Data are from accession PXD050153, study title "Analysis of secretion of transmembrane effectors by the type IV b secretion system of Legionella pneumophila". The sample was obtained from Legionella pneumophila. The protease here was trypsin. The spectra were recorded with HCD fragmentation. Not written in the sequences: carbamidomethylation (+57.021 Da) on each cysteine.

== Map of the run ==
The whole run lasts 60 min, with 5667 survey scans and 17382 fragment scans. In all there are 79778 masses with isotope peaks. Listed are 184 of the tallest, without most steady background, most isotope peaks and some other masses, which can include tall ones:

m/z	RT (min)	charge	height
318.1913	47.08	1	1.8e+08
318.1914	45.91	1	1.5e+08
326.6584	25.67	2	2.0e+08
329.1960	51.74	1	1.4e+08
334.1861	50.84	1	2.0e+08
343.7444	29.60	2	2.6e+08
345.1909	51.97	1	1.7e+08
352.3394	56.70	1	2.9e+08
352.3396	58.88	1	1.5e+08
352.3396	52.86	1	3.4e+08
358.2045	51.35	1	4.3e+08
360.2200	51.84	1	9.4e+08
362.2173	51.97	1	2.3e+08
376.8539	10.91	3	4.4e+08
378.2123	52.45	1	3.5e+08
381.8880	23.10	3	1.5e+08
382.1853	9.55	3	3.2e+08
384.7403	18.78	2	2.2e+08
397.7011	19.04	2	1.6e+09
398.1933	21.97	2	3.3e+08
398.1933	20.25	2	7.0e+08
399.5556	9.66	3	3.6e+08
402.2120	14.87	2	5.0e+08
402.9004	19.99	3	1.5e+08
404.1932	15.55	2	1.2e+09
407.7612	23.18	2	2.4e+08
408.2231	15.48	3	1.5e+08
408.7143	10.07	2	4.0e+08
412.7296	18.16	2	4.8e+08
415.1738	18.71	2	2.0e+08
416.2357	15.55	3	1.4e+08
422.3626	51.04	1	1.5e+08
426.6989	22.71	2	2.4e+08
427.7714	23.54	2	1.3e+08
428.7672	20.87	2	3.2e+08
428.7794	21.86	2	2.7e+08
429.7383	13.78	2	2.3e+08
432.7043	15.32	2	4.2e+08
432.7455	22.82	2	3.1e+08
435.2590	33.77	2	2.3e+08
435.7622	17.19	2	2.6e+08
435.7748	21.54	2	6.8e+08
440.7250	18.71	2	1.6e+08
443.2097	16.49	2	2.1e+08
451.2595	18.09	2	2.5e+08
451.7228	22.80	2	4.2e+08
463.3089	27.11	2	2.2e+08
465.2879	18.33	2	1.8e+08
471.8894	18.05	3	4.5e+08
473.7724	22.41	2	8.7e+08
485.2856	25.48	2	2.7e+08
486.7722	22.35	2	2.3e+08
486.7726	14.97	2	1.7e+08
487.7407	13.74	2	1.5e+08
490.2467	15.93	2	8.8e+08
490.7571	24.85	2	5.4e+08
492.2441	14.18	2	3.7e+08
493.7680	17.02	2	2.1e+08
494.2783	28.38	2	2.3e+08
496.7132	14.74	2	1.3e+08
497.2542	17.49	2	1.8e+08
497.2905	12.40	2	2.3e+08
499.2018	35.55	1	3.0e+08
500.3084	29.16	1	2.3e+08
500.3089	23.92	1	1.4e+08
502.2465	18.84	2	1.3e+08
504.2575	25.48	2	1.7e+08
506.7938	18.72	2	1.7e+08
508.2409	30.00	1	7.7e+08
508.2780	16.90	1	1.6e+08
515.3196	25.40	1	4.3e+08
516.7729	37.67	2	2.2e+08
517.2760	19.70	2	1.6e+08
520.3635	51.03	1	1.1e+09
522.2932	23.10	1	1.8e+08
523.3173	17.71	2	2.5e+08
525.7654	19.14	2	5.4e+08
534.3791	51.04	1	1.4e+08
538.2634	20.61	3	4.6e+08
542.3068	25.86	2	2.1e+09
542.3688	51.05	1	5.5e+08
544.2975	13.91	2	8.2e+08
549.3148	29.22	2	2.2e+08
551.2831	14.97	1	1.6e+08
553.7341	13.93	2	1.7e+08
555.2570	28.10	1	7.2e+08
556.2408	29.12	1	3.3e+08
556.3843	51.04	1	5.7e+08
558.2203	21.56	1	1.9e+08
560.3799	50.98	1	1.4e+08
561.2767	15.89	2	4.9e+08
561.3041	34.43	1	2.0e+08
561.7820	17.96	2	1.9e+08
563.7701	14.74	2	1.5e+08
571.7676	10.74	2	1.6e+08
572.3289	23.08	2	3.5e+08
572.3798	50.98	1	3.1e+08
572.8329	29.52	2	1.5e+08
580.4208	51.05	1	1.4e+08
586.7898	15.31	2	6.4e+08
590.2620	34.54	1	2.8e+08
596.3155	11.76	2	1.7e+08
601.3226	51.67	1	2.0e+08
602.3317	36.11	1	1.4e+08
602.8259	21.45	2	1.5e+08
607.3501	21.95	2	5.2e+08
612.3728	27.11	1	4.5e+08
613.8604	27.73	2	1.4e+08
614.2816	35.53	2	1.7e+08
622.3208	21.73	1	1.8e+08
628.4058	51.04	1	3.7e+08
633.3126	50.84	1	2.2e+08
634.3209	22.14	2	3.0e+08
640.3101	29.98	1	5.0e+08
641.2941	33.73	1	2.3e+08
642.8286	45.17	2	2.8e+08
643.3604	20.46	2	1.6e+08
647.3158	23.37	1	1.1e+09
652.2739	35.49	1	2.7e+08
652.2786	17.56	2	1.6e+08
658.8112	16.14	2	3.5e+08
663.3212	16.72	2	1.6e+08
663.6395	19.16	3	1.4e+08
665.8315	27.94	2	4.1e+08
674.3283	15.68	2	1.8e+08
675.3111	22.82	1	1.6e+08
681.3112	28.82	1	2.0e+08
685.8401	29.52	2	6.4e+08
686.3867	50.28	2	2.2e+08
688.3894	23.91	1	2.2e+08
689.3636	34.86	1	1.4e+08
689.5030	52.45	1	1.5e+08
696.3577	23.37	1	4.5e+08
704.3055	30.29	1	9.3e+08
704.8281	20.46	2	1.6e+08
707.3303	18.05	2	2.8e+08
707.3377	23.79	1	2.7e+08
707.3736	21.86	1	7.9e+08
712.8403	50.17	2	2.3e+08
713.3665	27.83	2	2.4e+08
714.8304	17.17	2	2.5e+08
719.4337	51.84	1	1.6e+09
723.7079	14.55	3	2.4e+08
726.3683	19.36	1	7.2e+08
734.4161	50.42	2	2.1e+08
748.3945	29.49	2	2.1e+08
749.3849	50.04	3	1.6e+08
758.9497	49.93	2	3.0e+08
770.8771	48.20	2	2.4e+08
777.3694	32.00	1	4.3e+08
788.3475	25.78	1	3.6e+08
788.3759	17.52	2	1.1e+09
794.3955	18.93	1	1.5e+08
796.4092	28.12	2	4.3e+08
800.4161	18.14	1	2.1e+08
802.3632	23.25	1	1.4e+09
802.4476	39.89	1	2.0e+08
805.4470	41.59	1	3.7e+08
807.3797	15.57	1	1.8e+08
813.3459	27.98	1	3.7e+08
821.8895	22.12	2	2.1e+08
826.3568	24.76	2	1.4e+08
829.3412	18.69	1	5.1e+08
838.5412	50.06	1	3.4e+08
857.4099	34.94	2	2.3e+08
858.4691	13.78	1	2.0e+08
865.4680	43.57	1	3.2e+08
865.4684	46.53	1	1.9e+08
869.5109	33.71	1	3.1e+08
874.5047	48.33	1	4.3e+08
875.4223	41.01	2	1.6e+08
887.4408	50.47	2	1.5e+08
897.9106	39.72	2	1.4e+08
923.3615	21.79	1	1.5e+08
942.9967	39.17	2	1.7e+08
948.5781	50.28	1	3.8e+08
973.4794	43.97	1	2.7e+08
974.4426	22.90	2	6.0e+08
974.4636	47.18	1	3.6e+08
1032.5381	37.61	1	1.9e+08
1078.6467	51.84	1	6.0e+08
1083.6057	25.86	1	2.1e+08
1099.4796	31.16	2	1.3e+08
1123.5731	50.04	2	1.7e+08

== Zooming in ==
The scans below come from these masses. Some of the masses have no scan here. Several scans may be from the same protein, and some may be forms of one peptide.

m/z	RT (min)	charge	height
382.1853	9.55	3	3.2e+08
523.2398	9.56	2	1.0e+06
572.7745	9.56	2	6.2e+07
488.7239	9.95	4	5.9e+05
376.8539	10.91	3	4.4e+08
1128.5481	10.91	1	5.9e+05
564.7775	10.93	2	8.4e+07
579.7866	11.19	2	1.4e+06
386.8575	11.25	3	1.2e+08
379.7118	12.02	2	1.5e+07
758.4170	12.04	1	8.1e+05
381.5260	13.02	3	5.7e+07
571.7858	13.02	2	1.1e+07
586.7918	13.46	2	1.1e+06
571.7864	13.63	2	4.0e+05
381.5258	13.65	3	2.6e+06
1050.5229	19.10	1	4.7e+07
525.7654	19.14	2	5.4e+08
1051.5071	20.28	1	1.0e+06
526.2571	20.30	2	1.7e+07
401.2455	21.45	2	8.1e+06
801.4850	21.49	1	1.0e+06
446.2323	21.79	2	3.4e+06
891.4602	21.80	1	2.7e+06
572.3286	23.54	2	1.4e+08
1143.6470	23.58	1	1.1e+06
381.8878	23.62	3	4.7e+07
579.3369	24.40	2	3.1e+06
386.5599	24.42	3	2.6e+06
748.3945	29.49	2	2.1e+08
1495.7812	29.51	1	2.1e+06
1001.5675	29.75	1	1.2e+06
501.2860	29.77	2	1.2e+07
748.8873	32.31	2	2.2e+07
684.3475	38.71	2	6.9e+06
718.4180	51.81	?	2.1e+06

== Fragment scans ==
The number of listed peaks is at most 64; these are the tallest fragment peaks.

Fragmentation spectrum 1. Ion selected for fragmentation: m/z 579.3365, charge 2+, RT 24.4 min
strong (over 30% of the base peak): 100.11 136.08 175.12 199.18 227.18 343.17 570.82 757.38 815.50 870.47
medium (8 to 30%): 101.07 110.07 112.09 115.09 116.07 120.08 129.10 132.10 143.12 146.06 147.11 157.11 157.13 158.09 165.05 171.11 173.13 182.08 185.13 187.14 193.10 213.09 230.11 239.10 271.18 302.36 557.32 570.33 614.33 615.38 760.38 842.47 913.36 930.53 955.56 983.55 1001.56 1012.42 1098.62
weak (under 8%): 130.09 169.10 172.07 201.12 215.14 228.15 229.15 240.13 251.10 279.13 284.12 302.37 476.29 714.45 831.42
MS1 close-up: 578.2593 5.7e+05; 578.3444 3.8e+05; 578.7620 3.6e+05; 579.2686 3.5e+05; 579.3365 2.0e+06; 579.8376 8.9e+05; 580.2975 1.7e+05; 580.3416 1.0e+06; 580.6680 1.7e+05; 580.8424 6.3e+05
Assignment: RADTVAE[Methyl]ILR - 0.90
What each peak is: {"112.09": "imm R-NH3", "143.12": "int. VA-CO", "157.11": "y(1)-H2O", "158.09": "y(1)-NH3", "171.11": "int. VA", "173.13": "int. TV-CO", "175.12": "y(1)", "199.18": "int. IL-CO", "201.12": "int. TV", "227.18": "int. IL", "228.15": "b(2)", "271.18": "y(2)-NH3", "343.17": "b(3)", "570.33": "precursor-H2O^2+", "570.82": "precursor-NH3^2+", "614.33": "b(6)", "615.38": "y(5)", "714.45": "y(6)", "757.38": "b(7)", "815.50": "y(7)", "842.47": "a(8)", "870.47": "b(8)", "930.53": "y(8)", "955.56": "a(9)", "983.55": "b(9)", "1001.56": "y(9)"}

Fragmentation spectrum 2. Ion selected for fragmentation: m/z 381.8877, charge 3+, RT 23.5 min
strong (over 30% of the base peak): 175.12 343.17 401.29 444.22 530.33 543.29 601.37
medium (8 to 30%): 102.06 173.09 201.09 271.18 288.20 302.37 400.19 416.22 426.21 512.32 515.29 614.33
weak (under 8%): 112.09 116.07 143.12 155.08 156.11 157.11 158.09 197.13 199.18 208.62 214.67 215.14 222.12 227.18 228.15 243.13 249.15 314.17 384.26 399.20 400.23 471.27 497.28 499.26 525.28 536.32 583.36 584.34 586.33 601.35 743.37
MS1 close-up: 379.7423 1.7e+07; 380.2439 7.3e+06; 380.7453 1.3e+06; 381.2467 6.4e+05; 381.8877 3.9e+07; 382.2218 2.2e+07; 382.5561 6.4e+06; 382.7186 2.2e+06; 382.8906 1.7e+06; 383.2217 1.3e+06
Relative to scan 1, this peptide measures about 14.02 Da lighter. Recurring here: that scan's b(2), b(3), b(6) and y(1). Shifted by that mass: scan 1's b(7) to 743.37, y(5) to 601.37.
Assignment: RADTVAEILR - 0.99
What each peak is: {"102.06": "imm E", "112.09": "imm R-NH3", "157.11": "y(1)-H2O", "158.09": "y(1)-NH3", "173.09": "int. AE-CO", "175.12": "y(1)", "199.18": "int. IL-CO", "201.09": "int. AE", "215.14": "int. EI-CO", "227.18": "int. IL", "228.15": "b(2)", "243.13": "int. EI", "271.18": "y(2)-NH3", "288.20": "y(2)", "314.17": "int. AEI", "343.17": "b(3)", "384.26": "y(3)-NH3", "401.29": "y(3)", "416.22": "a(4)", "426.21": "b(4)-H2O", "444.22": "b(4)", "512.32": "y(4)-H2O", "515.29": "a(5)", "525.28": "b(5)-H2O", "530.33": "y(4)", "543.29": "b(5)", "583.36": "y(5)-H2O", "584.34": "y(5)-NH3", "586.33": "a(6)", "601.37": "y(5)", "614.33": "b(6)", "743.37": "b(7)"}

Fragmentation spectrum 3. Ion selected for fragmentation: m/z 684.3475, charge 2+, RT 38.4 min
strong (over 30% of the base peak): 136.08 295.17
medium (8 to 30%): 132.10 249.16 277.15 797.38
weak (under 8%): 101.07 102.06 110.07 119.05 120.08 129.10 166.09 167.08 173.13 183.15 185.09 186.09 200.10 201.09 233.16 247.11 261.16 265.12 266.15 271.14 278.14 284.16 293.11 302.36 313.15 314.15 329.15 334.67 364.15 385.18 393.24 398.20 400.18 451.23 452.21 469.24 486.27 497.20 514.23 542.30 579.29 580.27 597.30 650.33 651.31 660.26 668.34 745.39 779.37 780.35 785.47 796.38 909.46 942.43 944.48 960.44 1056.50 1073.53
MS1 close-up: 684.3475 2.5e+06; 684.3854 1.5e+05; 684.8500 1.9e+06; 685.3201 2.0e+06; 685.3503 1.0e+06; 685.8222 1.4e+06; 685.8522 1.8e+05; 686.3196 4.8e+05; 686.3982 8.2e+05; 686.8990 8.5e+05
Assignment: YLPSVNAQAEYL - 0.70
What each peak is: {"101.07": "imm Q", "102.06": "imm E", "132.10": "y(1)", "136.08": "imm Y", "167.08": "int. PS-H2O", "185.09": "int. PS", "186.09": "int. NA", "200.10": "int. AQ", "201.09": "int. AE", "249.16": "a(2)", "265.12": "int. EY-CO", "266.15": "int. PSV-H2O", "271.14": "int. AQA", "277.15": "b(2)", "284.16": "int. PSV", "293.11": "int. EY", "295.17": "y(2)", "314.15": "int. NAQ", "329.15": "int. QAE", "364.15": "int. AEY", "385.18": "int. NAQA", "398.20": "int. PSVN", "400.18": "int. AQAE", "469.24": "int. PSVNA", "542.30": "b(5)-H2O", "597.30": "int. PSVNAQ", "745.39": "b(7)", "944.48": "b(9)", "1056.50": "b(10)-NH3", "1073.53": "b(10)"}

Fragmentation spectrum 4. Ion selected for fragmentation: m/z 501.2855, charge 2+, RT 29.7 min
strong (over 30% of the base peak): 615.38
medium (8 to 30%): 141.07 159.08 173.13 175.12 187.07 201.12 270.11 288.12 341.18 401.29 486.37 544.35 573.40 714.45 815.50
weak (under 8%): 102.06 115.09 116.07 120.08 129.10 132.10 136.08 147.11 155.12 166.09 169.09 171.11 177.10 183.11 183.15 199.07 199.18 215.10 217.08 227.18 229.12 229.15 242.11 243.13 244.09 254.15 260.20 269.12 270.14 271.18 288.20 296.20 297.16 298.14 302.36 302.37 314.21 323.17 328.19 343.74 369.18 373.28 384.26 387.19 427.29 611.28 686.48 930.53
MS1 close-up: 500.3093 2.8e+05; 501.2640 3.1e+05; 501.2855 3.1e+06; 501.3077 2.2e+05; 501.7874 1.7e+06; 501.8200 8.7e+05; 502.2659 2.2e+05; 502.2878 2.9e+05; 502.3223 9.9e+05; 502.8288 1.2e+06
Compared with scan 1, the neutral mass is about 156.10 Da lighter. Shared peaks include scan 1's y(1), y(5), y(6), y(7) and y(8). Moved by the same mass: that scan's b(3) to 187.07 (b(2) here).
Assignment: ADTVAE[Methyl]ILR - 0.90
What each peak is: {"159.08": "a(2)", "171.11": "int. VA", "173.13": "int. TV-CO", "175.12": "y(1)", "183.11": "int. TV-H2O", "187.07": "b(2)", "199.07": "int. DT-H2O", "199.18": "int. IL-CO", "201.12": "int. TV", "215.10": "int. AE[Methyl]", "217.08": "int. DT", "227.18": "int. IL", "270.11": "b(3)-H2O", "271.18": "y(2)-NH3", "288.12": "b(3)", "288.20": "y(2)", "328.19": "int. AE[Methyl]I", "369.18": "b(4)-H2O", "384.26": "y(3)-NH3", "387.19": "b(4)", "401.29": "y(3)", "544.35": "y(4)", "615.38": "y(5)", "714.45": "y(6)", "815.50": "y(7)", "930.53": "y(8)"}

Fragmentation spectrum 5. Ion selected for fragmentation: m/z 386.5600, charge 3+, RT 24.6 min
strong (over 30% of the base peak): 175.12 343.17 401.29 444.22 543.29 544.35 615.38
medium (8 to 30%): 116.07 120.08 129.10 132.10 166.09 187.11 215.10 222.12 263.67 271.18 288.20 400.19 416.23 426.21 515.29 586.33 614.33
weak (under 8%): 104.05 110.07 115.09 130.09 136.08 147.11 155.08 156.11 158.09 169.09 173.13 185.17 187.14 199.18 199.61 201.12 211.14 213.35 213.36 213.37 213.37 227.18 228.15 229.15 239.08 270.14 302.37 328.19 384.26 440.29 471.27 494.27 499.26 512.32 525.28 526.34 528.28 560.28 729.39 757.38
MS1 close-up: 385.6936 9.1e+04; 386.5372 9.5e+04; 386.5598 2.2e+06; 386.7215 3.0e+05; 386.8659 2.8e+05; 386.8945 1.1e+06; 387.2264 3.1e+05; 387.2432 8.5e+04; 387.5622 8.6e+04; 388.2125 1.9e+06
Same neutral mass as scan 1, at another charge and at about the same time. Shared peaks include scan 1's b(2), b(3), b(6), b(7), y(1) and y(5).
Assignment: RADTVAE[Methyl]ILR - 0.90
What each peak is: {"158.09": "y(1)-NH3", "173.13": "int. TV-CO", "175.12": "y(1)", "187.11": "int. AE[Methyl]-CO", "199.18": "int. IL-CO", "201.12": "int. TV", "215.10": "int. AE[Methyl]", "227.18": "int. IL", "228.15": "b(2)", "263.67": "y(4)-H2O^2+", "271.18": "y(2)-NH3", "288.20": "y(2)", "328.19": "int. AE[Methyl]I", "343.17": "b(3)", "384.26": "y(3)-NH3", "401.29": "y(3)", "416.23": "a(4)", "426.21": "b(4)-H2O", "444.22": "b(4)", "515.29": "a(5)", "525.28": "b(5)-H2O", "526.34": "y(4)-H2O", "543.29": "b(5)", "544.35": "y(4)", "586.33": "a(6)", "614.33": "b(6)", "615.38": "y(5)", "729.39": "a(7)", "757.38": "b(7)"}

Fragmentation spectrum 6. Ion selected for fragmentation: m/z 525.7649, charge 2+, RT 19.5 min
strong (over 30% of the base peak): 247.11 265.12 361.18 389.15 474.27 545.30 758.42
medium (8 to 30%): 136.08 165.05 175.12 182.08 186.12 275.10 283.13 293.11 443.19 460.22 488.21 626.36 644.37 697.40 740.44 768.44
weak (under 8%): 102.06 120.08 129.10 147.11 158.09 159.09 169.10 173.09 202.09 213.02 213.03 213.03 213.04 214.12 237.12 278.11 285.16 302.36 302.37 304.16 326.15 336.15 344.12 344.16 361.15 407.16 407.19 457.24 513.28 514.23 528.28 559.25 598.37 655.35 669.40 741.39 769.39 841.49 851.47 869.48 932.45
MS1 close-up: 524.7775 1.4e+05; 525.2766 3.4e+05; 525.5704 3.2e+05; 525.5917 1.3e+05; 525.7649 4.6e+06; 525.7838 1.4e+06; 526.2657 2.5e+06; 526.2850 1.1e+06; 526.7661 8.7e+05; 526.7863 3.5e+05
Assignment: EYNVALGER - 0.99
What each peak is: {"102.06": "a(1)", "136.08": "imm Y", "158.09": "y(1)-NH3", "175.12": "y(1)", "186.12": "int. NV-CO", "214.12": "int. NV", "265.12": "a(2)", "275.10": "b(2)-H2O", "278.11": "int. YN", "285.16": "int. NVA", "293.11": "b(2)", "304.16": "y(2)", "344.16": "y(3)-NH3", "361.18": "y(3)", "389.15": "b(3)-H2O", "407.16": "b(3)", "457.24": "y(4)-NH3", "474.27": "y(4)", "488.21": "b(4)-H2O", "528.28": "y(5)-NH3", "545.30": "y(5)", "559.25": "b(5)-H2O", "626.36": "y(6)-H2O", "644.37": "y(6)", "741.39": "y(7)-NH3", "758.42": "y(7)"}

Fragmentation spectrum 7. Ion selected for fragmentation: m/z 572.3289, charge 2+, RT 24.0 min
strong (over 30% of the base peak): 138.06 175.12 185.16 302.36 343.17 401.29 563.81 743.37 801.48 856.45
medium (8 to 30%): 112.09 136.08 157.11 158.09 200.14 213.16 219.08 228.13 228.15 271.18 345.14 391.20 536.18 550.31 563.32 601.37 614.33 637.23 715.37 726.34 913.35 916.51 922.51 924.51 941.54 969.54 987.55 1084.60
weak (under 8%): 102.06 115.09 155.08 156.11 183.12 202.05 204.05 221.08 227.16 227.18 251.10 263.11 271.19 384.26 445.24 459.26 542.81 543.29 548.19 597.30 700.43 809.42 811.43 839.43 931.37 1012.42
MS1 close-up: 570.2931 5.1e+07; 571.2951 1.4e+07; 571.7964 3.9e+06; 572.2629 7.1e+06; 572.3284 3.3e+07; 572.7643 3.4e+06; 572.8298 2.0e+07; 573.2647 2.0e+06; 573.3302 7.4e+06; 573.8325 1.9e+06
The same neutral mass as scan 2, in a different charge state. Recurring here: that scan's b(2), b(3), b(5), b(6), b(7), y(1), y(3) and y(5).
Assignment: RADTVAEILR - 0.99
What each peak is: {"102.06": "imm E", "112.09": "imm R-NH3", "157.11": "y(1)-H2O", "158.09": "y(1)-NH3", "175.12": "y(1)", "227.18": "int. IL", "228.15": "b(2)", "271.18": "y(2)-NH3", "343.17": "b(3)", "384.26": "y(3)-NH3", "401.29": "y(3)", "543.29": "b(5)", "563.32": "precursor-H2O^2+", "563.81": "precursor-NH3^2+", "597.30": "b(6)-NH3", "601.37": "y(5)", "614.33": "b(6)", "700.43": "y(6)", "715.37": "a(7)", "726.34": "b(7)-NH3", "743.37": "b(7)", "801.48": "y(7)", "839.43": "b(8)-NH3", "856.45": "b(8)", "916.51": "y(8)", "941.54": "a(9)", "969.54": "b(9)", "987.55": "y(9)"}

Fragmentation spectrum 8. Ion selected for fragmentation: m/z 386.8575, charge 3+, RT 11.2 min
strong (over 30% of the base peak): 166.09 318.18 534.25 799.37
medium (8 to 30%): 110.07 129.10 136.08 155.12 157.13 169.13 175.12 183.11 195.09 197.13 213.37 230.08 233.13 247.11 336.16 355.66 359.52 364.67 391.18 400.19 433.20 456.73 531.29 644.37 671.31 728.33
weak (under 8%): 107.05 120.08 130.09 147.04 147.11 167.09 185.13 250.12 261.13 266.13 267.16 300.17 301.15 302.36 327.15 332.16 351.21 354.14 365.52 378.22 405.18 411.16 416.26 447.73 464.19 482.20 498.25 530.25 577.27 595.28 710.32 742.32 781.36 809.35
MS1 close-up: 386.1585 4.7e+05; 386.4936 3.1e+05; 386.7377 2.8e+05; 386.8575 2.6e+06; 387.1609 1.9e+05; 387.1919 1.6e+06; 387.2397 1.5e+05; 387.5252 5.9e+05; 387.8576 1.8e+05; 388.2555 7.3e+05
Assignment: VM[Oxidation]IAGHTDE[Methyl]R - 0.90
What each peak is: {"110.07": "imm H", "157.13": "int. IA-CO", "167.09": "int. GH-CO", "175.12": "y(1)", "183.11": "b(2)-CH4SO", "185.13": "int. IA", "195.09": "int. GH", "233.13": "int. M[Oxidation]I-CO", "247.11": "b(2)", "261.13": "int. M[Oxidation]I", "266.13": "int. AGH", "300.17": "y(2)-H2O", "301.15": "y(2)-NH3", "318.18": "y(2)", "327.15": "y(5)-H2O^2+", "332.16": "int. M[Oxidation]IA", "336.16": "y(5)^2+", "354.14": "int. HTD", "355.66": "y(6)-H2O^2+", "364.67": "y(6)^2+", "365.52": "precursor-CH4SO^3+", "391.18": "y(7)-H2O^2+", "400.19": "y(7)^2+", "411.16": "int. GHTD", "433.20": "y(3)", "447.73": "y(8)-H2O^2+", "456.73": "y(8)^2+", "498.25": "y(9)-CH4SO^2+", "530.25": "y(9)^2+", "534.25": "y(4)", "671.31": "y(5)", "710.32": "y(6)-H2O", "728.33": "y(6)", "781.36": "y(7)-H2O", "799.37": "y(7)"}

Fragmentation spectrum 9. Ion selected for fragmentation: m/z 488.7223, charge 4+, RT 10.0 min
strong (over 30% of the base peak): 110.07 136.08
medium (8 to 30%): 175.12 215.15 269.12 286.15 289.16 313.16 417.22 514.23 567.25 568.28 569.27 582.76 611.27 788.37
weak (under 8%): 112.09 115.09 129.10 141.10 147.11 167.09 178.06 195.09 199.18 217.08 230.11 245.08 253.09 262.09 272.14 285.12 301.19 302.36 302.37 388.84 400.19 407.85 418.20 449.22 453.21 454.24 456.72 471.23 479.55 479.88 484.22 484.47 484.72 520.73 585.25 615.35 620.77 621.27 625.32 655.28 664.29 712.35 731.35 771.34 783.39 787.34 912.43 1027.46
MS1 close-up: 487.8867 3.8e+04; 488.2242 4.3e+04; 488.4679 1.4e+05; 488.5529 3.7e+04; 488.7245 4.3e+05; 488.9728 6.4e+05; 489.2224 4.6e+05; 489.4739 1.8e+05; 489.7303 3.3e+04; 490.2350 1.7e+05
Assignment: ERPANYGHDEASHAQNR - 0.90
What each peak is: {"110.07": "imm H", "112.09": "imm R-NH3", "136.08": "imm Y", "167.09": "int. GH-CO", "175.12": "y(1)", "195.09": "int. GH", "217.08": "int. DE-CO", "245.08": "int. DE", "253.09": "int. HD", "269.12": "b(2)-NH3", "272.14": "y(2)-NH3", "286.15": "b(2)", "289.16": "y(2)", "313.16": "y(5)^2+", "388.84": "y(10)^3+", "400.19": "y(3)-NH3", "407.85": "y(11)^3+", "417.22": "y(3)", "454.24": "b(4)", "456.72": "y(8)^2+", "471.23": "y(4)-NH3", "484.22": "precursor-H2O^4+", "484.47": "precursor-NH3^4+", "484.72": "precursor-NH3^4+ iso1", "514.23": "y(9)^2+", "520.73": "b(9)^2+", "568.28": "b(5)", "582.76": "y(10)^2+", "585.25": "b(10)^2+", "611.27": "y(11)^2+", "620.77": "b(11)^2+", "621.27": "b(11)^2+ iso1", "625.32": "y(5)", "655.28": "b(12)-H2O^2+", "664.29": "b(12)^2+", "712.35": "y(6)", "731.35": "b(6)", "771.34": "b(7)-NH3", "783.39": "y(7)", "788.37": "b(7)", "912.43": "y(8)", "1027.46": "y(9)"}

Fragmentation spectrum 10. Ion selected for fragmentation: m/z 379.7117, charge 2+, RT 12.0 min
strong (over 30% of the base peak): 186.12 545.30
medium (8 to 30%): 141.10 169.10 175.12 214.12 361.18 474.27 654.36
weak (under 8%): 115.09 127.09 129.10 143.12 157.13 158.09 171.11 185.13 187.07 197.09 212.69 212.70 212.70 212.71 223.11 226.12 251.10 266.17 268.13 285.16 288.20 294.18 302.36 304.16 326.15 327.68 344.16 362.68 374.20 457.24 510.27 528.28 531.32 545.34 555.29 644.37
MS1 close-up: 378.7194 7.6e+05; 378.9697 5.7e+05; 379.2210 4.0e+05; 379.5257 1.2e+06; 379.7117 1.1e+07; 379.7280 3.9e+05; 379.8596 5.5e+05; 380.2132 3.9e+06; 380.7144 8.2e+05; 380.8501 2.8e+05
Compared with scan 6, the neutral mass is about 292.11 Da lighter. The peaks in common include that scan's y(1), y(2), y(3), y(4), y(5) and y(6).
Assignment: NVALGER - 0.99
What each peak is: {"143.12": "int. VA-CO", "157.13": "int. AL-CO", "158.09": "y(1)-NH3", "171.11": "int. VA", "175.12": "y(1)", "185.13": "int. AL", "186.12": "a(2)", "187.07": "int. GE", "197.09": "b(2)-NH3", "214.12": "b(2)", "268.13": "b(3)-NH3", "285.16": "b(3)", "304.16": "y(2)", "344.16": "y(3)-NH3", "361.18": "y(3)", "457.24": "y(4)-NH3", "474.27": "y(4)", "528.28": "y(5)-NH3", "545.30": "y(5)", "644.37": "y(6)"}

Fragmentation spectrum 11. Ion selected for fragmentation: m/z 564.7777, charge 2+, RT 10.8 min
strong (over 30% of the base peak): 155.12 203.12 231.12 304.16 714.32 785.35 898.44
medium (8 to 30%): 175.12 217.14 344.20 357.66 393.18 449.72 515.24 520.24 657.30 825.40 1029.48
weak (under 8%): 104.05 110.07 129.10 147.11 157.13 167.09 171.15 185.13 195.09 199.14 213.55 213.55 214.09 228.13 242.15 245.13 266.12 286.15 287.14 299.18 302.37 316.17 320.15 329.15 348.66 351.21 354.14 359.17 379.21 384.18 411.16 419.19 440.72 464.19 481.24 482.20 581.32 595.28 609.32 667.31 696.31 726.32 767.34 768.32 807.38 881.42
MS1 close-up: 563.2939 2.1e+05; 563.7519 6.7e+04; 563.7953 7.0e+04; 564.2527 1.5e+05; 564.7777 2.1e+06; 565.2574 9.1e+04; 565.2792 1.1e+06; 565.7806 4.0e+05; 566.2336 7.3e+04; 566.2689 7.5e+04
Assignment: VMIAGHTDER - 0.99
What each peak is: {"104.05": "imm M", "110.07": "imm H", "157.13": "int. IA-CO", "167.09": "int. GH-CO", "175.12": "y(1)", "185.13": "int. IA", "195.09": "int. GH", "203.12": "a(2)", "217.14": "int. MI-CO", "231.12": "b(2)", "242.15": "int. IAG", "245.13": "int. MI", "266.12": "int. AGH", "286.15": "y(2)-H2O", "287.14": "y(2)-NH3", "304.16": "y(2)", "316.17": "int. MIA", "320.15": "y(5)-H2O^2+", "329.15": "y(5)^2+", "344.20": "b(3)", "348.66": "y(6)-H2O^2+", "354.14": "int. HTD", "357.66": "y(6)^2+", "379.21": "int. IAGH", "384.18": "y(7)-H2O^2+", "393.18": "y(7)^2+", "411.16": "int. GHTD", "419.19": "y(3)", "440.72": "y(8)-H2O^2+", "449.72": "y(8)^2+", "515.24": "y(9)^2+", "520.24": "y(4)", "581.32": "a(6)", "609.32": "b(6)", "657.30": "y(5)", "696.31": "y(6)-H2O", "714.32": "y(6)", "767.34": "y(7)-H2O", "768.32": "y(7)-NH3", "785.35": "y(7)", "807.38": "b(8)-H2O", "825.40": "b(8)", "881.42": "y(8)-NH3", "898.44": "y(8)", "1029.48": "y(9)"}

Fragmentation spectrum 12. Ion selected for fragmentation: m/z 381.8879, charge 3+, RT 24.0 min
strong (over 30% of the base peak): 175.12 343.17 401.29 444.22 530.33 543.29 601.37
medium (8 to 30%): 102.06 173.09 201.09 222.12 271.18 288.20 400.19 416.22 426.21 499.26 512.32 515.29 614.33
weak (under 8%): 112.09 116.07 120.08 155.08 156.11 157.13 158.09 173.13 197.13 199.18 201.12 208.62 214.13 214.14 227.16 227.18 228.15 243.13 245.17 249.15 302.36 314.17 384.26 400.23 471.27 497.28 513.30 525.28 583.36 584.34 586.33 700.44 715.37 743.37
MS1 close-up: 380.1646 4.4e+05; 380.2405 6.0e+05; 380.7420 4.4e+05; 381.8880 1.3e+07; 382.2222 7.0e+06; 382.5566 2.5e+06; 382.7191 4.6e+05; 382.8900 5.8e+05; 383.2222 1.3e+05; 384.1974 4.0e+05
Same precursor as scan 2. Recurring here: scan 2's b(5), b(6), b(7), y(1), y(2), y(3), y(4) and y(5).
Assignment: RADTVAEILR - 0.99
What each peak is: {"102.06": "imm E", "112.09": "imm R-NH3", "158.09": "y(1)-NH3", "173.09": "int. AE-CO", "173.13": "int. TV-CO", "175.12": "y(1)", "199.18": "int. IL-CO", "201.09": "int. AE", "201.12": "int. TV", "227.18": "int. IL", "228.15": "b(2)", "243.13": "int. EI", "271.18": "y(2)-NH3", "288.20": "y(2)", "314.17": "int. AEI", "343.17": "b(3)", "384.26": "y(3)-NH3", "401.29": "y(3)", "416.22": "a(4)", "426.21": "b(4)-H2O", "444.22": "b(4)", "512.32": "y(4)-H2O", "513.30": "y(4)-NH3", "515.29": "a(5)", "525.28": "b(5)-H2O", "530.33": "y(4)", "543.29": "b(5)", "583.36": "y(5)-H2O", "584.34": "y(5)-NH3", "586.33": "a(6)", "601.37": "y(5)", "614.33": "b(6)", "700.44": "y(6)", "715.37": "a(7)", "743.37": "b(7)"}

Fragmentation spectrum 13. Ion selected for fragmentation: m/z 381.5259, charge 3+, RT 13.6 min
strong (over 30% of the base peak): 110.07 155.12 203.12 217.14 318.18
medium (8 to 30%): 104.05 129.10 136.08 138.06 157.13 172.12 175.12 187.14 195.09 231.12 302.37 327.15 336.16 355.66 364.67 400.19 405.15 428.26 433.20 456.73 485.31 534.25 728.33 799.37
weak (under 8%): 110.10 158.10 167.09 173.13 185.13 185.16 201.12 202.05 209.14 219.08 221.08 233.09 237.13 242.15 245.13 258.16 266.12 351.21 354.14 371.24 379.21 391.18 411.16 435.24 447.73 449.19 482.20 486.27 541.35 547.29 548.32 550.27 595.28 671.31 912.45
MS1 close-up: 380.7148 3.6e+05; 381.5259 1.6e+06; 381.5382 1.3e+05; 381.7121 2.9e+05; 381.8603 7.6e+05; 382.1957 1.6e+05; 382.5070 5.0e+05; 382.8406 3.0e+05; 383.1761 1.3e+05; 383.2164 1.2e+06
Against scan 11, this peptide measures about 14.02 Da heavier. Shared peaks include scan 11's b(2) and y(1). Moved by the same mass, divided by the ion's charge: that scan's y(2) to 318.18, y(3) to 433.20, y(4) to 534.25, y(5) to 671.31, y(5)^2+ to 336.16.
Assignment: VMIAGHTDE[Methyl]R - 0.90
What each peak is: {"104.05": "imm M", "110.07": "imm H", "157.13": "int. IA-CO", "167.09": "int. GH-CO", "175.12": "y(1)", "185.13": "int. IA", "195.09": "int. GH", "203.12": "a(2)", "217.14": "int. MI-CO", "231.12": "b(2)", "242.15": "int. IAG", "245.13": "int. MI", "266.12": "int. AGH", "318.18": "y(2)", "327.15": "y(5)-H2O^2+", "336.16": "y(5)^2+", "354.14": "int. HTD", "355.66": "y(6)-H2O^2+", "364.67": "y(6)^2+", "379.21": "int. IAGH", "391.18": "y(7)-H2O^2+", "400.19": "y(7)^2+", "411.16": "int. GHTD", "433.20": "y(3)", "447.73": "y(8)-H2O^2+", "456.73": "y(8)^2+", "534.25": "y(4)", "671.31": "y(5)", "728.33": "y(6)", "799.37": "y(7)", "912.45": "y(8)"}

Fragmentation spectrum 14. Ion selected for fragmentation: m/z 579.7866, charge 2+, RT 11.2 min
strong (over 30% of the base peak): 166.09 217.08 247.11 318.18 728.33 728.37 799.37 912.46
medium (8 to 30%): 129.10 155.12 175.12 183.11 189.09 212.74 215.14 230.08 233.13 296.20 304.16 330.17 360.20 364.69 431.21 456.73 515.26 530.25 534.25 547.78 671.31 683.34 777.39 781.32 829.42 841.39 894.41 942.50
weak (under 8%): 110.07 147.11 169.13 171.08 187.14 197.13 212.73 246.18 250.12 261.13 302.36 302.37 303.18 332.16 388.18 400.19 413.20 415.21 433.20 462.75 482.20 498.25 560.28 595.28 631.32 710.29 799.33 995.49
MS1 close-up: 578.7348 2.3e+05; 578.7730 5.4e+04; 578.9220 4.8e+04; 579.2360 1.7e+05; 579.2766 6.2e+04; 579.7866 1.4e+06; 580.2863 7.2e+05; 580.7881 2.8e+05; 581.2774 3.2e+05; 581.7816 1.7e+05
The same neutral mass as scan 8, at another charge and at about the same time. Shared peaks include scan 8's y(3), y(4), y(5), y(6), y(7), y(7)^2+, y(8)^2+ and y(9)^2+.
Assignment: VM[Oxidation]IAGHTDE[Methyl]R - 0.90
What each peak is: {"110.07": "imm H", "175.12": "y(1)", "183.11": "b(2)-CH4SO", "189.09": "int. TD-CO", "217.08": "int. TD", "233.13": "int. M[Oxidation]I-CO", "247.11": "b(2)", "261.13": "int. M[Oxidation]I", "296.20": "b(3)-CH4SO", "318.18": "y(2)", "332.16": "int. M[Oxidation]IA", "360.20": "b(3)", "400.19": "y(7)^2+", "433.20": "y(3)", "456.73": "y(8)^2+", "498.25": "y(9)-CH4SO^2+", "530.25": "y(9)^2+", "534.25": "y(4)", "547.78": "precursor-CH4SO^2+", "671.31": "y(5)", "728.33": "y(6)", "777.39": "b(8)-CH4SO", "799.37": "y(7)", "841.39": "b(8)", "912.46": "y(8)", "995.49": "y(9)-CH4SO"}

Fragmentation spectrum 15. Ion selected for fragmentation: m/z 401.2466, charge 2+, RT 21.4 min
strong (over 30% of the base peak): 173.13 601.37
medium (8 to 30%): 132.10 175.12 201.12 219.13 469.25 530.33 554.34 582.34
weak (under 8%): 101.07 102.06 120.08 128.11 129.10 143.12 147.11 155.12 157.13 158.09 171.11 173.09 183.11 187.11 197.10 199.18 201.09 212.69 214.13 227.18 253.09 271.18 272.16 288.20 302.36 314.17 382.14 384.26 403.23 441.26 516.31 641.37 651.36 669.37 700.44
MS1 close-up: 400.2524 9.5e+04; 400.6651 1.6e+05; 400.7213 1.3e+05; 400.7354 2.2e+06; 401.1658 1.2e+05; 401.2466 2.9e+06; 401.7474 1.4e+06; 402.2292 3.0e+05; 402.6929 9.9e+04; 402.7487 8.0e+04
Compared with scan 2, this peptide measures about 342.16 Da lighter. The peaks in common include scan 2's y(1), y(2), y(4) and y(5). Moved by the same mass: scan 2's b(5) to 201.12 (b(2) here), b(6) to 272.16 (b(3) here).
Assignment: TVAEILR - 0.98
What each peak is: {"102.06": "imm E", "143.12": "int. VA-CO", "158.09": "y(1)-NH3", "171.11": "int. VA", "173.09": "int. AE-CO", "173.13": "a(2)", "175.12": "y(1)", "183.11": "b(2)-H2O", "199.18": "int. IL-CO", "201.09": "int. AE", "201.12": "b(2)", "227.18": "int. IL", "271.18": "y(2)-NH3", "272.16": "b(3)", "288.20": "y(2)", "314.17": "int. AEI", "384.26": "y(3)-NH3", "530.33": "y(4)", "601.37": "y(5)", "700.44": "y(6)"}

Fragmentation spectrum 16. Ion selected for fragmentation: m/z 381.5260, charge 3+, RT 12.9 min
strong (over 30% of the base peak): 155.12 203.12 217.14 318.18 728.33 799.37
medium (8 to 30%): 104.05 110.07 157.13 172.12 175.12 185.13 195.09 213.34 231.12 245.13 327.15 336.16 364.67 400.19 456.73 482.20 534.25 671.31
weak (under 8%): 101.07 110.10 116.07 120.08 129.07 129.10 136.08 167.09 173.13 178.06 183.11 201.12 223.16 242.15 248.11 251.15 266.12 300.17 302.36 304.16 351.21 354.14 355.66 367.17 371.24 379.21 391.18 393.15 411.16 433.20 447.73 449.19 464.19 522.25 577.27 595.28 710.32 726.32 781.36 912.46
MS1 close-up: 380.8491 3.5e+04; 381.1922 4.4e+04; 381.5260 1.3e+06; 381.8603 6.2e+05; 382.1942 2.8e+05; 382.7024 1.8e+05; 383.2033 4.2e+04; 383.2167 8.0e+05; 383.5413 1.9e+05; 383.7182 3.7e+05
Same precursor as scan 13. Shared peaks include that scan's y(5), y(5)^2+, y(6), y(6)^2+, y(7), y(7)^2+, y(8) and y(8)^2+.
Assignment: VMIAGHTDE[Methyl]R - 0.90
What each peak is: {"101.07": "int. AG-CO", "104.05": "imm M", "110.07": "imm H", "129.07": "int. AG", "157.13": "int. IA-CO", "167.09": "int. GH-CO", "175.12": "y(1)", "185.13": "int. IA", "195.09": "int. GH", "203.12": "a(2)", "217.14": "int. MI-CO", "231.12": "b(2)", "242.15": "int. IAG", "245.13": "int. MI", "266.12": "int. AGH", "300.17": "y(2)-H2O", "318.18": "y(2)", "327.15": "y(5)-H2O^2+", "336.16": "y(5)^2+", "354.14": "int. HTD", "355.66": "y(6)-H2O^2+", "364.67": "y(6)^2+", "367.17": "int. AGHT", "379.21": "int. IAGH", "391.18": "y(7)-H2O^2+", "400.19": "y(7)^2+", "411.16": "int. GHTD", "433.20": "y(3)", "447.73": "y(8)-H2O^2+", "456.73": "y(8)^2+", "522.25": "y(9)^2+", "534.25": "y(4)", "671.31": "y(5)", "710.32": "y(6)-H2O", "728.33": "y(6)", "781.36": "y(7)-H2O", "799.37": "y(7)", "912.46": "y(8)"}

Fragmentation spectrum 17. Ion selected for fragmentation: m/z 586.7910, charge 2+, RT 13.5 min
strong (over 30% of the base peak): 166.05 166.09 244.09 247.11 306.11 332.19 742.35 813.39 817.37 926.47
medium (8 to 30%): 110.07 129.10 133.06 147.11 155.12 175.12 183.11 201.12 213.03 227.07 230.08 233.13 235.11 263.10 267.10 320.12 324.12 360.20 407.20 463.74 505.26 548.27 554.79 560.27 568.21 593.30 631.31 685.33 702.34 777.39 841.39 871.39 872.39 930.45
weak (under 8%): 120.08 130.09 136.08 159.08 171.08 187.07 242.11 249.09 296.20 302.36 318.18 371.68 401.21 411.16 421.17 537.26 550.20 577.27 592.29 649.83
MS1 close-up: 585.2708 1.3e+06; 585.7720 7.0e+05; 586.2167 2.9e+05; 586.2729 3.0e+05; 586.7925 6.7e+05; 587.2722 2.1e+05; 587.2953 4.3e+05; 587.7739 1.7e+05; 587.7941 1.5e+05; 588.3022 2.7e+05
Assignment: not identified

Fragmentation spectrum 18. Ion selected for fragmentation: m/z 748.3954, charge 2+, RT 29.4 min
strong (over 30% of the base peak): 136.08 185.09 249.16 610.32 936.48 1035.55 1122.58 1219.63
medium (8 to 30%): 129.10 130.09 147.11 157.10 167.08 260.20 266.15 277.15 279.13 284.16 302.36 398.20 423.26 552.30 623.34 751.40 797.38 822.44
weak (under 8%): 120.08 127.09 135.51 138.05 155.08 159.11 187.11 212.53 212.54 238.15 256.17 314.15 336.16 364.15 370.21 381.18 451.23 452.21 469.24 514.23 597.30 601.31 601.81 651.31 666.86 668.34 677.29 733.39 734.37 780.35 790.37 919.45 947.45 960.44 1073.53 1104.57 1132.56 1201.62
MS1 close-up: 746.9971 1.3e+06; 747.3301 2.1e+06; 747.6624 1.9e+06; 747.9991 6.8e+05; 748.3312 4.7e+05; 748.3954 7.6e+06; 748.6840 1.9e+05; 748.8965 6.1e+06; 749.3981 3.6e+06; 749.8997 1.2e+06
Assignment: YLPSVNAQAEYLK - 0.99
What each peak is: {"129.10": "y(1)-H2O", "130.09": "y(1)-NH3", "136.08": "imm Y", "147.11": "y(1)", "157.10": "int. PS-CO", "159.11": "int. SV-CO", "167.08": "int. PS-H2O", "185.09": "int. PS", "187.11": "int. SV", "249.16": "a(2)", "260.20": "y(2)", "266.15": "int. PSV-H2O", "277.15": "b(2)", "284.16": "int. PSV", "314.15": "int. NAQ", "364.15": "int. AEY", "398.20": "int. PSVN", "423.26": "y(3)", "469.24": "int. PSVNA", "552.30": "y(4)", "597.30": "int. PSVNAQ", "601.31": "y(11)-H2O^2+", "601.81": "y(11)-NH3^2+", "610.32": "y(11)^2+", "623.34": "y(5)", "666.86": "y(12)^2+", "733.39": "y(6)-H2O", "734.37": "y(6)-NH3", "751.40": "y(6)", "822.44": "y(7)", "919.45": "y(8)-NH3", "936.48": "y(8)", "1035.55": "y(9)", "1073.53": "b(10)", "1104.57": "y(10)-H2O", "1122.58": "y(10)", "1201.62": "y(11)-H2O", "1219.63": "y(11)"}

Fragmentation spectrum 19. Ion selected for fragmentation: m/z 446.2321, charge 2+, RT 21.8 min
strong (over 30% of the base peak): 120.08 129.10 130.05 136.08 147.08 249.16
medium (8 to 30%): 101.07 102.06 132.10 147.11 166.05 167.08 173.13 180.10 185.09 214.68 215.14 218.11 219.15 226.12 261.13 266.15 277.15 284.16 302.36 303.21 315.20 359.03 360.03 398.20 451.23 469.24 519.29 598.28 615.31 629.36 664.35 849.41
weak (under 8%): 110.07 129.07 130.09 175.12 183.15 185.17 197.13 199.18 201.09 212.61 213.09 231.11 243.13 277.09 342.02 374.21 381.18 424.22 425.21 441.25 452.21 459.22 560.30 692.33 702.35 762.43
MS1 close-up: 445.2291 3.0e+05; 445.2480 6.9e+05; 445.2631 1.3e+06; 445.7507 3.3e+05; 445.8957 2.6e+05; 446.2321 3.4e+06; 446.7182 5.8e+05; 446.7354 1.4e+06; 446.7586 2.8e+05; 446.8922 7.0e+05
Relative to scan 18, the neutral mass is about 604.33 Da lighter. Shared peaks include that scan's b(2). Moved by the same mass: that scan's y(6) to 147.08 (y(1) here), y(7) to 218.11 (y(2) here), y(11) to 615.31 (y(6) here).
Assignment: YLPSVNAQ - 0.98
What each peak is: {"101.07": "imm Q", "129.07": "y(1)-H2O", "130.05": "y(1)-NH3", "136.08": "imm Y", "147.08": "y(1)", "201.09": "y(2)-NH3", "218.11": "y(2)", "249.16": "a(2)", "266.15": "int. PSV-H2O", "277.15": "b(2)", "284.16": "int. PSV", "374.21": "b(3)", "398.20": "int. PSVN", "469.24": "int. PSVNA", "560.30": "b(5)", "598.28": "y(6)-NH3", "615.31": "y(6)"}

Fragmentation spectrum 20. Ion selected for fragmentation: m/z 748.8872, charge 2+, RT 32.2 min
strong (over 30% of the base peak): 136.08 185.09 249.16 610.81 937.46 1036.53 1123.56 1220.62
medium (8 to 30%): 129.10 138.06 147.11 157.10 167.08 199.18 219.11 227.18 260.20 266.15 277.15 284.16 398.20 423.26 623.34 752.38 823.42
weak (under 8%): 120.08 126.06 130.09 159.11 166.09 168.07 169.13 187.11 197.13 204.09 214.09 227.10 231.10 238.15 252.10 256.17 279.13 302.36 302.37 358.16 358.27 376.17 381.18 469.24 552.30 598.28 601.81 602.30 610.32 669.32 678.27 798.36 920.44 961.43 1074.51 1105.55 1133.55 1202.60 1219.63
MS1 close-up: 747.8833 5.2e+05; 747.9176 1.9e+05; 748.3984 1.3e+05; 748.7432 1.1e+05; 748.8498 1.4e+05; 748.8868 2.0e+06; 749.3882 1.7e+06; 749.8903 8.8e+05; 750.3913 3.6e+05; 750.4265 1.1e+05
Compared with scan 18, this peptide measures about 0.98 Da heavier. Shared peaks include that scan's b(2), y(1), y(2), y(3), y(4) and y(5). Moved by the same mass: scan 18's b(10) to 1074.51, y(6) to 752.38, y(7) to 823.42, y(8) to 937.46, y(9) to 1036.53.
Assignment: YLPSVNAQ[Deamidated]AEYLK - 0.99
What each peak is: {"129.10": "y(1)-H2O", "130.09": "y(1)-NH3", "136.08": "imm Y", "147.11": "y(1)", "157.10": "int. PS-CO", "159.11": "int. SV-CO", "167.08": "int. PS-H2O", "185.09": "int. PS", "187.11": "int. SV", "249.16": "a(2)", "260.20": "y(2)", "266.15": "int. PSV-H2O", "277.15": "b(2)", "284.16": "int. PSV", "398.20": "int. PSVN", "423.26": "y(3)", "469.24": "int. PSVNA", "552.30": "y(4)", "598.28": "int. PSVNAQ[Deamidated]", "601.81": "y(11)-H2O^2+", "602.30": "y(11)-NH3^2+", "610.81": "y(11)^2+", "623.34": "y(5)", "752.38": "y(6)", "823.42": "y(7)", "920.44": "y(8)-NH3", "937.46": "y(8)", "1036.53": "y(9)", "1074.51": "b(10)", "1105.55": "y(10)-H2O", "1123.56": "y(10)", "1202.60": "y(11)-H2O", "1220.62": "y(11)"}

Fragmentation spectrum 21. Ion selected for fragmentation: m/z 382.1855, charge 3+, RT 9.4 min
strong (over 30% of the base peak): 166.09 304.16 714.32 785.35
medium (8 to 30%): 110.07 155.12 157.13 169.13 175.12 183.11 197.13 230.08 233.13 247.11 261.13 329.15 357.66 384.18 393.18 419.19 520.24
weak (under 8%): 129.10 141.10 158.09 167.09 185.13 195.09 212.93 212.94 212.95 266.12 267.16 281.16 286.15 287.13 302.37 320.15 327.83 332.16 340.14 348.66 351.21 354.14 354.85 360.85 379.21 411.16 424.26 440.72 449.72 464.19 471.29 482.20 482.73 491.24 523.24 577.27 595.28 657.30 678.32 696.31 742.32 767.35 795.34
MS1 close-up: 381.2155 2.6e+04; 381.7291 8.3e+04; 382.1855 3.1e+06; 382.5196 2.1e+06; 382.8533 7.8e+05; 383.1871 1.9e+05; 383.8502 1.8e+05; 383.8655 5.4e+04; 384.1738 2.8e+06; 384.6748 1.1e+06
Against scan 8, this peptide measures about 14.02 Da lighter. The peaks in common include that scan's b(2) and y(1). Moved by the same mass, divided by the ion's charge: scan 8's y(2) to 304.16, y(3) to 419.19, y(4) to 520.24, y(5) to 657.30, y(5)^2+ to 329.15.
Assignment: VM[Oxidation]IAGHTDER - 0.99
What each peak is: {"110.07": "imm H", "157.13": "int. IA-CO", "158.09": "y(1)-NH3", "167.09": "int. GH-CO", "175.12": "y(1)", "183.11": "b(2)-CH4SO", "185.13": "int. IA", "195.09": "int. GH", "233.13": "int. M[Oxidation]I-CO", "247.11": "b(2)", "261.13": "int. M[Oxidation]I", "266.12": "int. AGH", "286.15": "y(2)-H2O", "287.13": "y(2)-NH3", "304.16": "y(2)", "320.15": "y(5)-H2O^2+", "329.15": "y(5)^2+", "332.16": "int. M[Oxidation]IA", "348.66": "y(6)-H2O^2+", "354.14": "int. HTD", "357.66": "y(6)^2+", "360.85": "precursor-CH4SO^3+", "379.21": "int. IAGH", "384.18": "y(7)-H2O^2+", "393.18": "y(7)^2+", "411.16": "int. GHTD", "419.19": "y(3)", "424.26": "b(5)-CH4SO", "440.72": "y(8)-H2O^2+", "449.72": "y(8)^2+", "491.24": "y(9)-CH4SO^2+", "520.24": "y(4)", "523.24": "y(9)^2+", "657.30": "y(5)", "696.31": "y(6)-H2O", "714.32": "y(6)", "767.35": "y(7)-H2O", "785.35": "y(7)"}

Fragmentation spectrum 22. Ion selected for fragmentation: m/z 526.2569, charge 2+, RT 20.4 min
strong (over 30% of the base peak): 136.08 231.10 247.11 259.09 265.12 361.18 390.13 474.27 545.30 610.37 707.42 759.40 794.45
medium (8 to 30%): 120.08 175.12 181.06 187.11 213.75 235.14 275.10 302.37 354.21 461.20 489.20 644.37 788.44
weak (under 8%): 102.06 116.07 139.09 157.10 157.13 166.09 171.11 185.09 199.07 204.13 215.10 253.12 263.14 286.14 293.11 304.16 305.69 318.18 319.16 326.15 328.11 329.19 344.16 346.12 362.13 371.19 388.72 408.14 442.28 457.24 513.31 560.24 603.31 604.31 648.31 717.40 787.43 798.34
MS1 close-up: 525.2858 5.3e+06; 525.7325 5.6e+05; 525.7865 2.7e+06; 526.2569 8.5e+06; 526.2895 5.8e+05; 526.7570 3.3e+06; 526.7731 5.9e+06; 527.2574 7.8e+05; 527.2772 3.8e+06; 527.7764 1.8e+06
Relative to scan 6, the neutral mass is about 0.98 Da heavier. Recurring here: scan 6's b(2), y(1), y(2), y(3), y(4), y(5) and y(6). Shifted by that mass: that scan's b(3) to 408.14, y(7) to 759.40.
Assignment: EYN[Deamidated]VALGER - 0.99
What each peak is: {"102.06": "a(1)", "136.08": "imm Y", "171.11": "int. VA", "175.12": "y(1)", "187.11": "int. N[Deamidated]V-CO", "215.10": "int. N[Deamidated]V", "265.12": "a(2)", "275.10": "b(2)-H2O", "286.14": "int. N[Deamidated]VA", "293.11": "b(2)", "304.16": "y(2)", "344.16": "y(3)-NH3", "361.18": "y(3)", "371.19": "int. ALGE", "390.13": "b(3)-H2O", "408.14": "b(3)", "457.24": "y(4)-NH3", "474.27": "y(4)", "489.20": "b(4)-H2O", "545.30": "y(5)", "560.24": "b(5)-H2O", "644.37": "y(6)", "759.40": "y(7)"}

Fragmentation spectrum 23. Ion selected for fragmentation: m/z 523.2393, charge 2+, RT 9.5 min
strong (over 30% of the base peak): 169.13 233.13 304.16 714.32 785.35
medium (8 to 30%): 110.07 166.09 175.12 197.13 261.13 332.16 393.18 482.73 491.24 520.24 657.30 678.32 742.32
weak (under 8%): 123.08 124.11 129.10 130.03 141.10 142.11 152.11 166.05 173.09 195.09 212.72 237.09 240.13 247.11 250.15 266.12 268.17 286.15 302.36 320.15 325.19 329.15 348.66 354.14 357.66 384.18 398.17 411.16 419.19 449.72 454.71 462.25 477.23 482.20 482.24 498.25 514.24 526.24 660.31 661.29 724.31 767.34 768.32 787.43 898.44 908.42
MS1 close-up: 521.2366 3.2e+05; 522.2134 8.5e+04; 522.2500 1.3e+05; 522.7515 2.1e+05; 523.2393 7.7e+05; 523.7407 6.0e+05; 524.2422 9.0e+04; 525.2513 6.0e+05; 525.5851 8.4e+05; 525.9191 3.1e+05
Compared with scan 21, this peptide measures about 99.07 Da lighter. The two peak together, so the shorter may have broken off the longer in the ion source. Recurring here: that scan's y(4), y(5), y(5)^2+, y(6), y(6)^2+, y(7), y(7)^2+ and y(8)^2+.
Assignment: M[Oxidation]IAGHTDER - 0.99
What each peak is: {"110.07": "imm H", "175.12": "y(1)", "195.09": "int. GH", "197.13": "b(2)-CH4SO", "233.13": "a(2)", "261.13": "b(2)", "266.12": "int. AGH", "268.17": "b(3)-CH4SO", "286.15": "y(2)-H2O", "304.16": "y(2)", "320.15": "y(5)-H2O^2+", "325.19": "b(4)-CH4SO", "329.15": "y(5)^2+", "332.16": "b(3)", "348.66": "y(6)-H2O^2+", "354.14": "int. HTD", "357.66": "y(6)^2+", "384.18": "y(7)-H2O^2+", "393.18": "y(7)^2+", "411.16": "int. GHTD", "419.19": "y(3)", "449.72": "y(8)^2+", "462.25": "b(5)-CH4SO", "491.24": "precursor-CH4SO^2+", "498.25": "a(5)", "514.24": "precursor-H2O^2+", "520.24": "y(4)", "526.24": "b(5)", "657.30": "y(5)", "678.32": "b(7)-CH4SO", "714.32": "y(6)", "724.31": "b(7)-H2O", "742.32": "b(7)", "767.34": "y(7)-H2O", "768.32": "y(7)-NH3", "785.35": "y(7)", "898.44": "y(8)"}

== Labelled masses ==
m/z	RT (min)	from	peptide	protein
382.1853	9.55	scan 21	VM[Oxidation]IAGHTDER	pal
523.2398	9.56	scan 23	M[Oxidation]IAGHTDER	pal
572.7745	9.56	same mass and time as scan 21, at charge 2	VM[Oxidation]IAGHTDER	pal
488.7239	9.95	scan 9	ERPANYGHDEASHAQNR	pal
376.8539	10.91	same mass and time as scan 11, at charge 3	VMIAGHTDER	pal
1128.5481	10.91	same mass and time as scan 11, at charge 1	VMIAGHTDER	pal
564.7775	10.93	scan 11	VMIAGHTDER	pal
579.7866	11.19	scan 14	VM[Oxidation]IAGHTDE[Methyl]R	pal
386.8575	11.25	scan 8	VM[Oxidation]IAGHTDE[Methyl]R	pal
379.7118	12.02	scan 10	NVALGER	pal
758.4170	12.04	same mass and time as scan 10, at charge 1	NVALGER	pal
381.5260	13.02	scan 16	VMIAGHTDE[Methyl]R	pal
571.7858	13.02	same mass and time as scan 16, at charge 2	VMIAGHTDE[Methyl]R	pal
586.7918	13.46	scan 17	unknown	-
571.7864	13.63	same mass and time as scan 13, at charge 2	VMIAGHTDE[Methyl]R	pal
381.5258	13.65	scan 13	VMIAGHTDE[Methyl]R	pal
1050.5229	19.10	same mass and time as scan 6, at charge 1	EYNVALGER	pal
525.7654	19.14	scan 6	EYNVALGER	pal
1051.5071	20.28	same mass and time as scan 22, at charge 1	EYN[Deamidated]VALGER	pal
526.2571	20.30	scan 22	EYN[Deamidated]VALGER	pal
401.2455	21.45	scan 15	TVAEILR	pal
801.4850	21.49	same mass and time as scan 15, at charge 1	TVAEILR	pal
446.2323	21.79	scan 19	YLPSVNAQ	pal
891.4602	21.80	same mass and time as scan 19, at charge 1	YLPSVNAQ	pal
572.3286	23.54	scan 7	RADTVAEILR	pal
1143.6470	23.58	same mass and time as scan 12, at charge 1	RADTVAEILR	pal
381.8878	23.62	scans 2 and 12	RADTVAEILR	pal
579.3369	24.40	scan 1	RADTVAE[Methyl]ILR	pal
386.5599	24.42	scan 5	RADTVAE[Methyl]ILR	pal
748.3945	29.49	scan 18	YLPSVNAQAEYLK	pal
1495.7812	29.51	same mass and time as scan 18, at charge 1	YLPSVNAQAEYLK	pal
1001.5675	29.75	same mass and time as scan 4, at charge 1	ADTVAE[Methyl]ILR	pal
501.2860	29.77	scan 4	ADTVAE[Methyl]ILR	pal
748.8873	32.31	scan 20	YLPSVNAQ[Deamidated]AEYLK	pal
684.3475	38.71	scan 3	YLPSVNAQAEYL (uncertain)	pal, if the peptide is right
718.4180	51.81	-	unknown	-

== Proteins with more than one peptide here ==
- Scans 1, 2, 4, 5, 6, 7, 8, 9, 10, 11, 12, 13, 14, 15, 16, 18, 19, 20, 21, 22 and 23: 10 peptides of Peptidoglycan-associated lipoprotein (pal, P26493). These scans cover residues 83-95, 102-111, 115-133 and 150-166 of its 176 residues. Scan 3 may belong here too.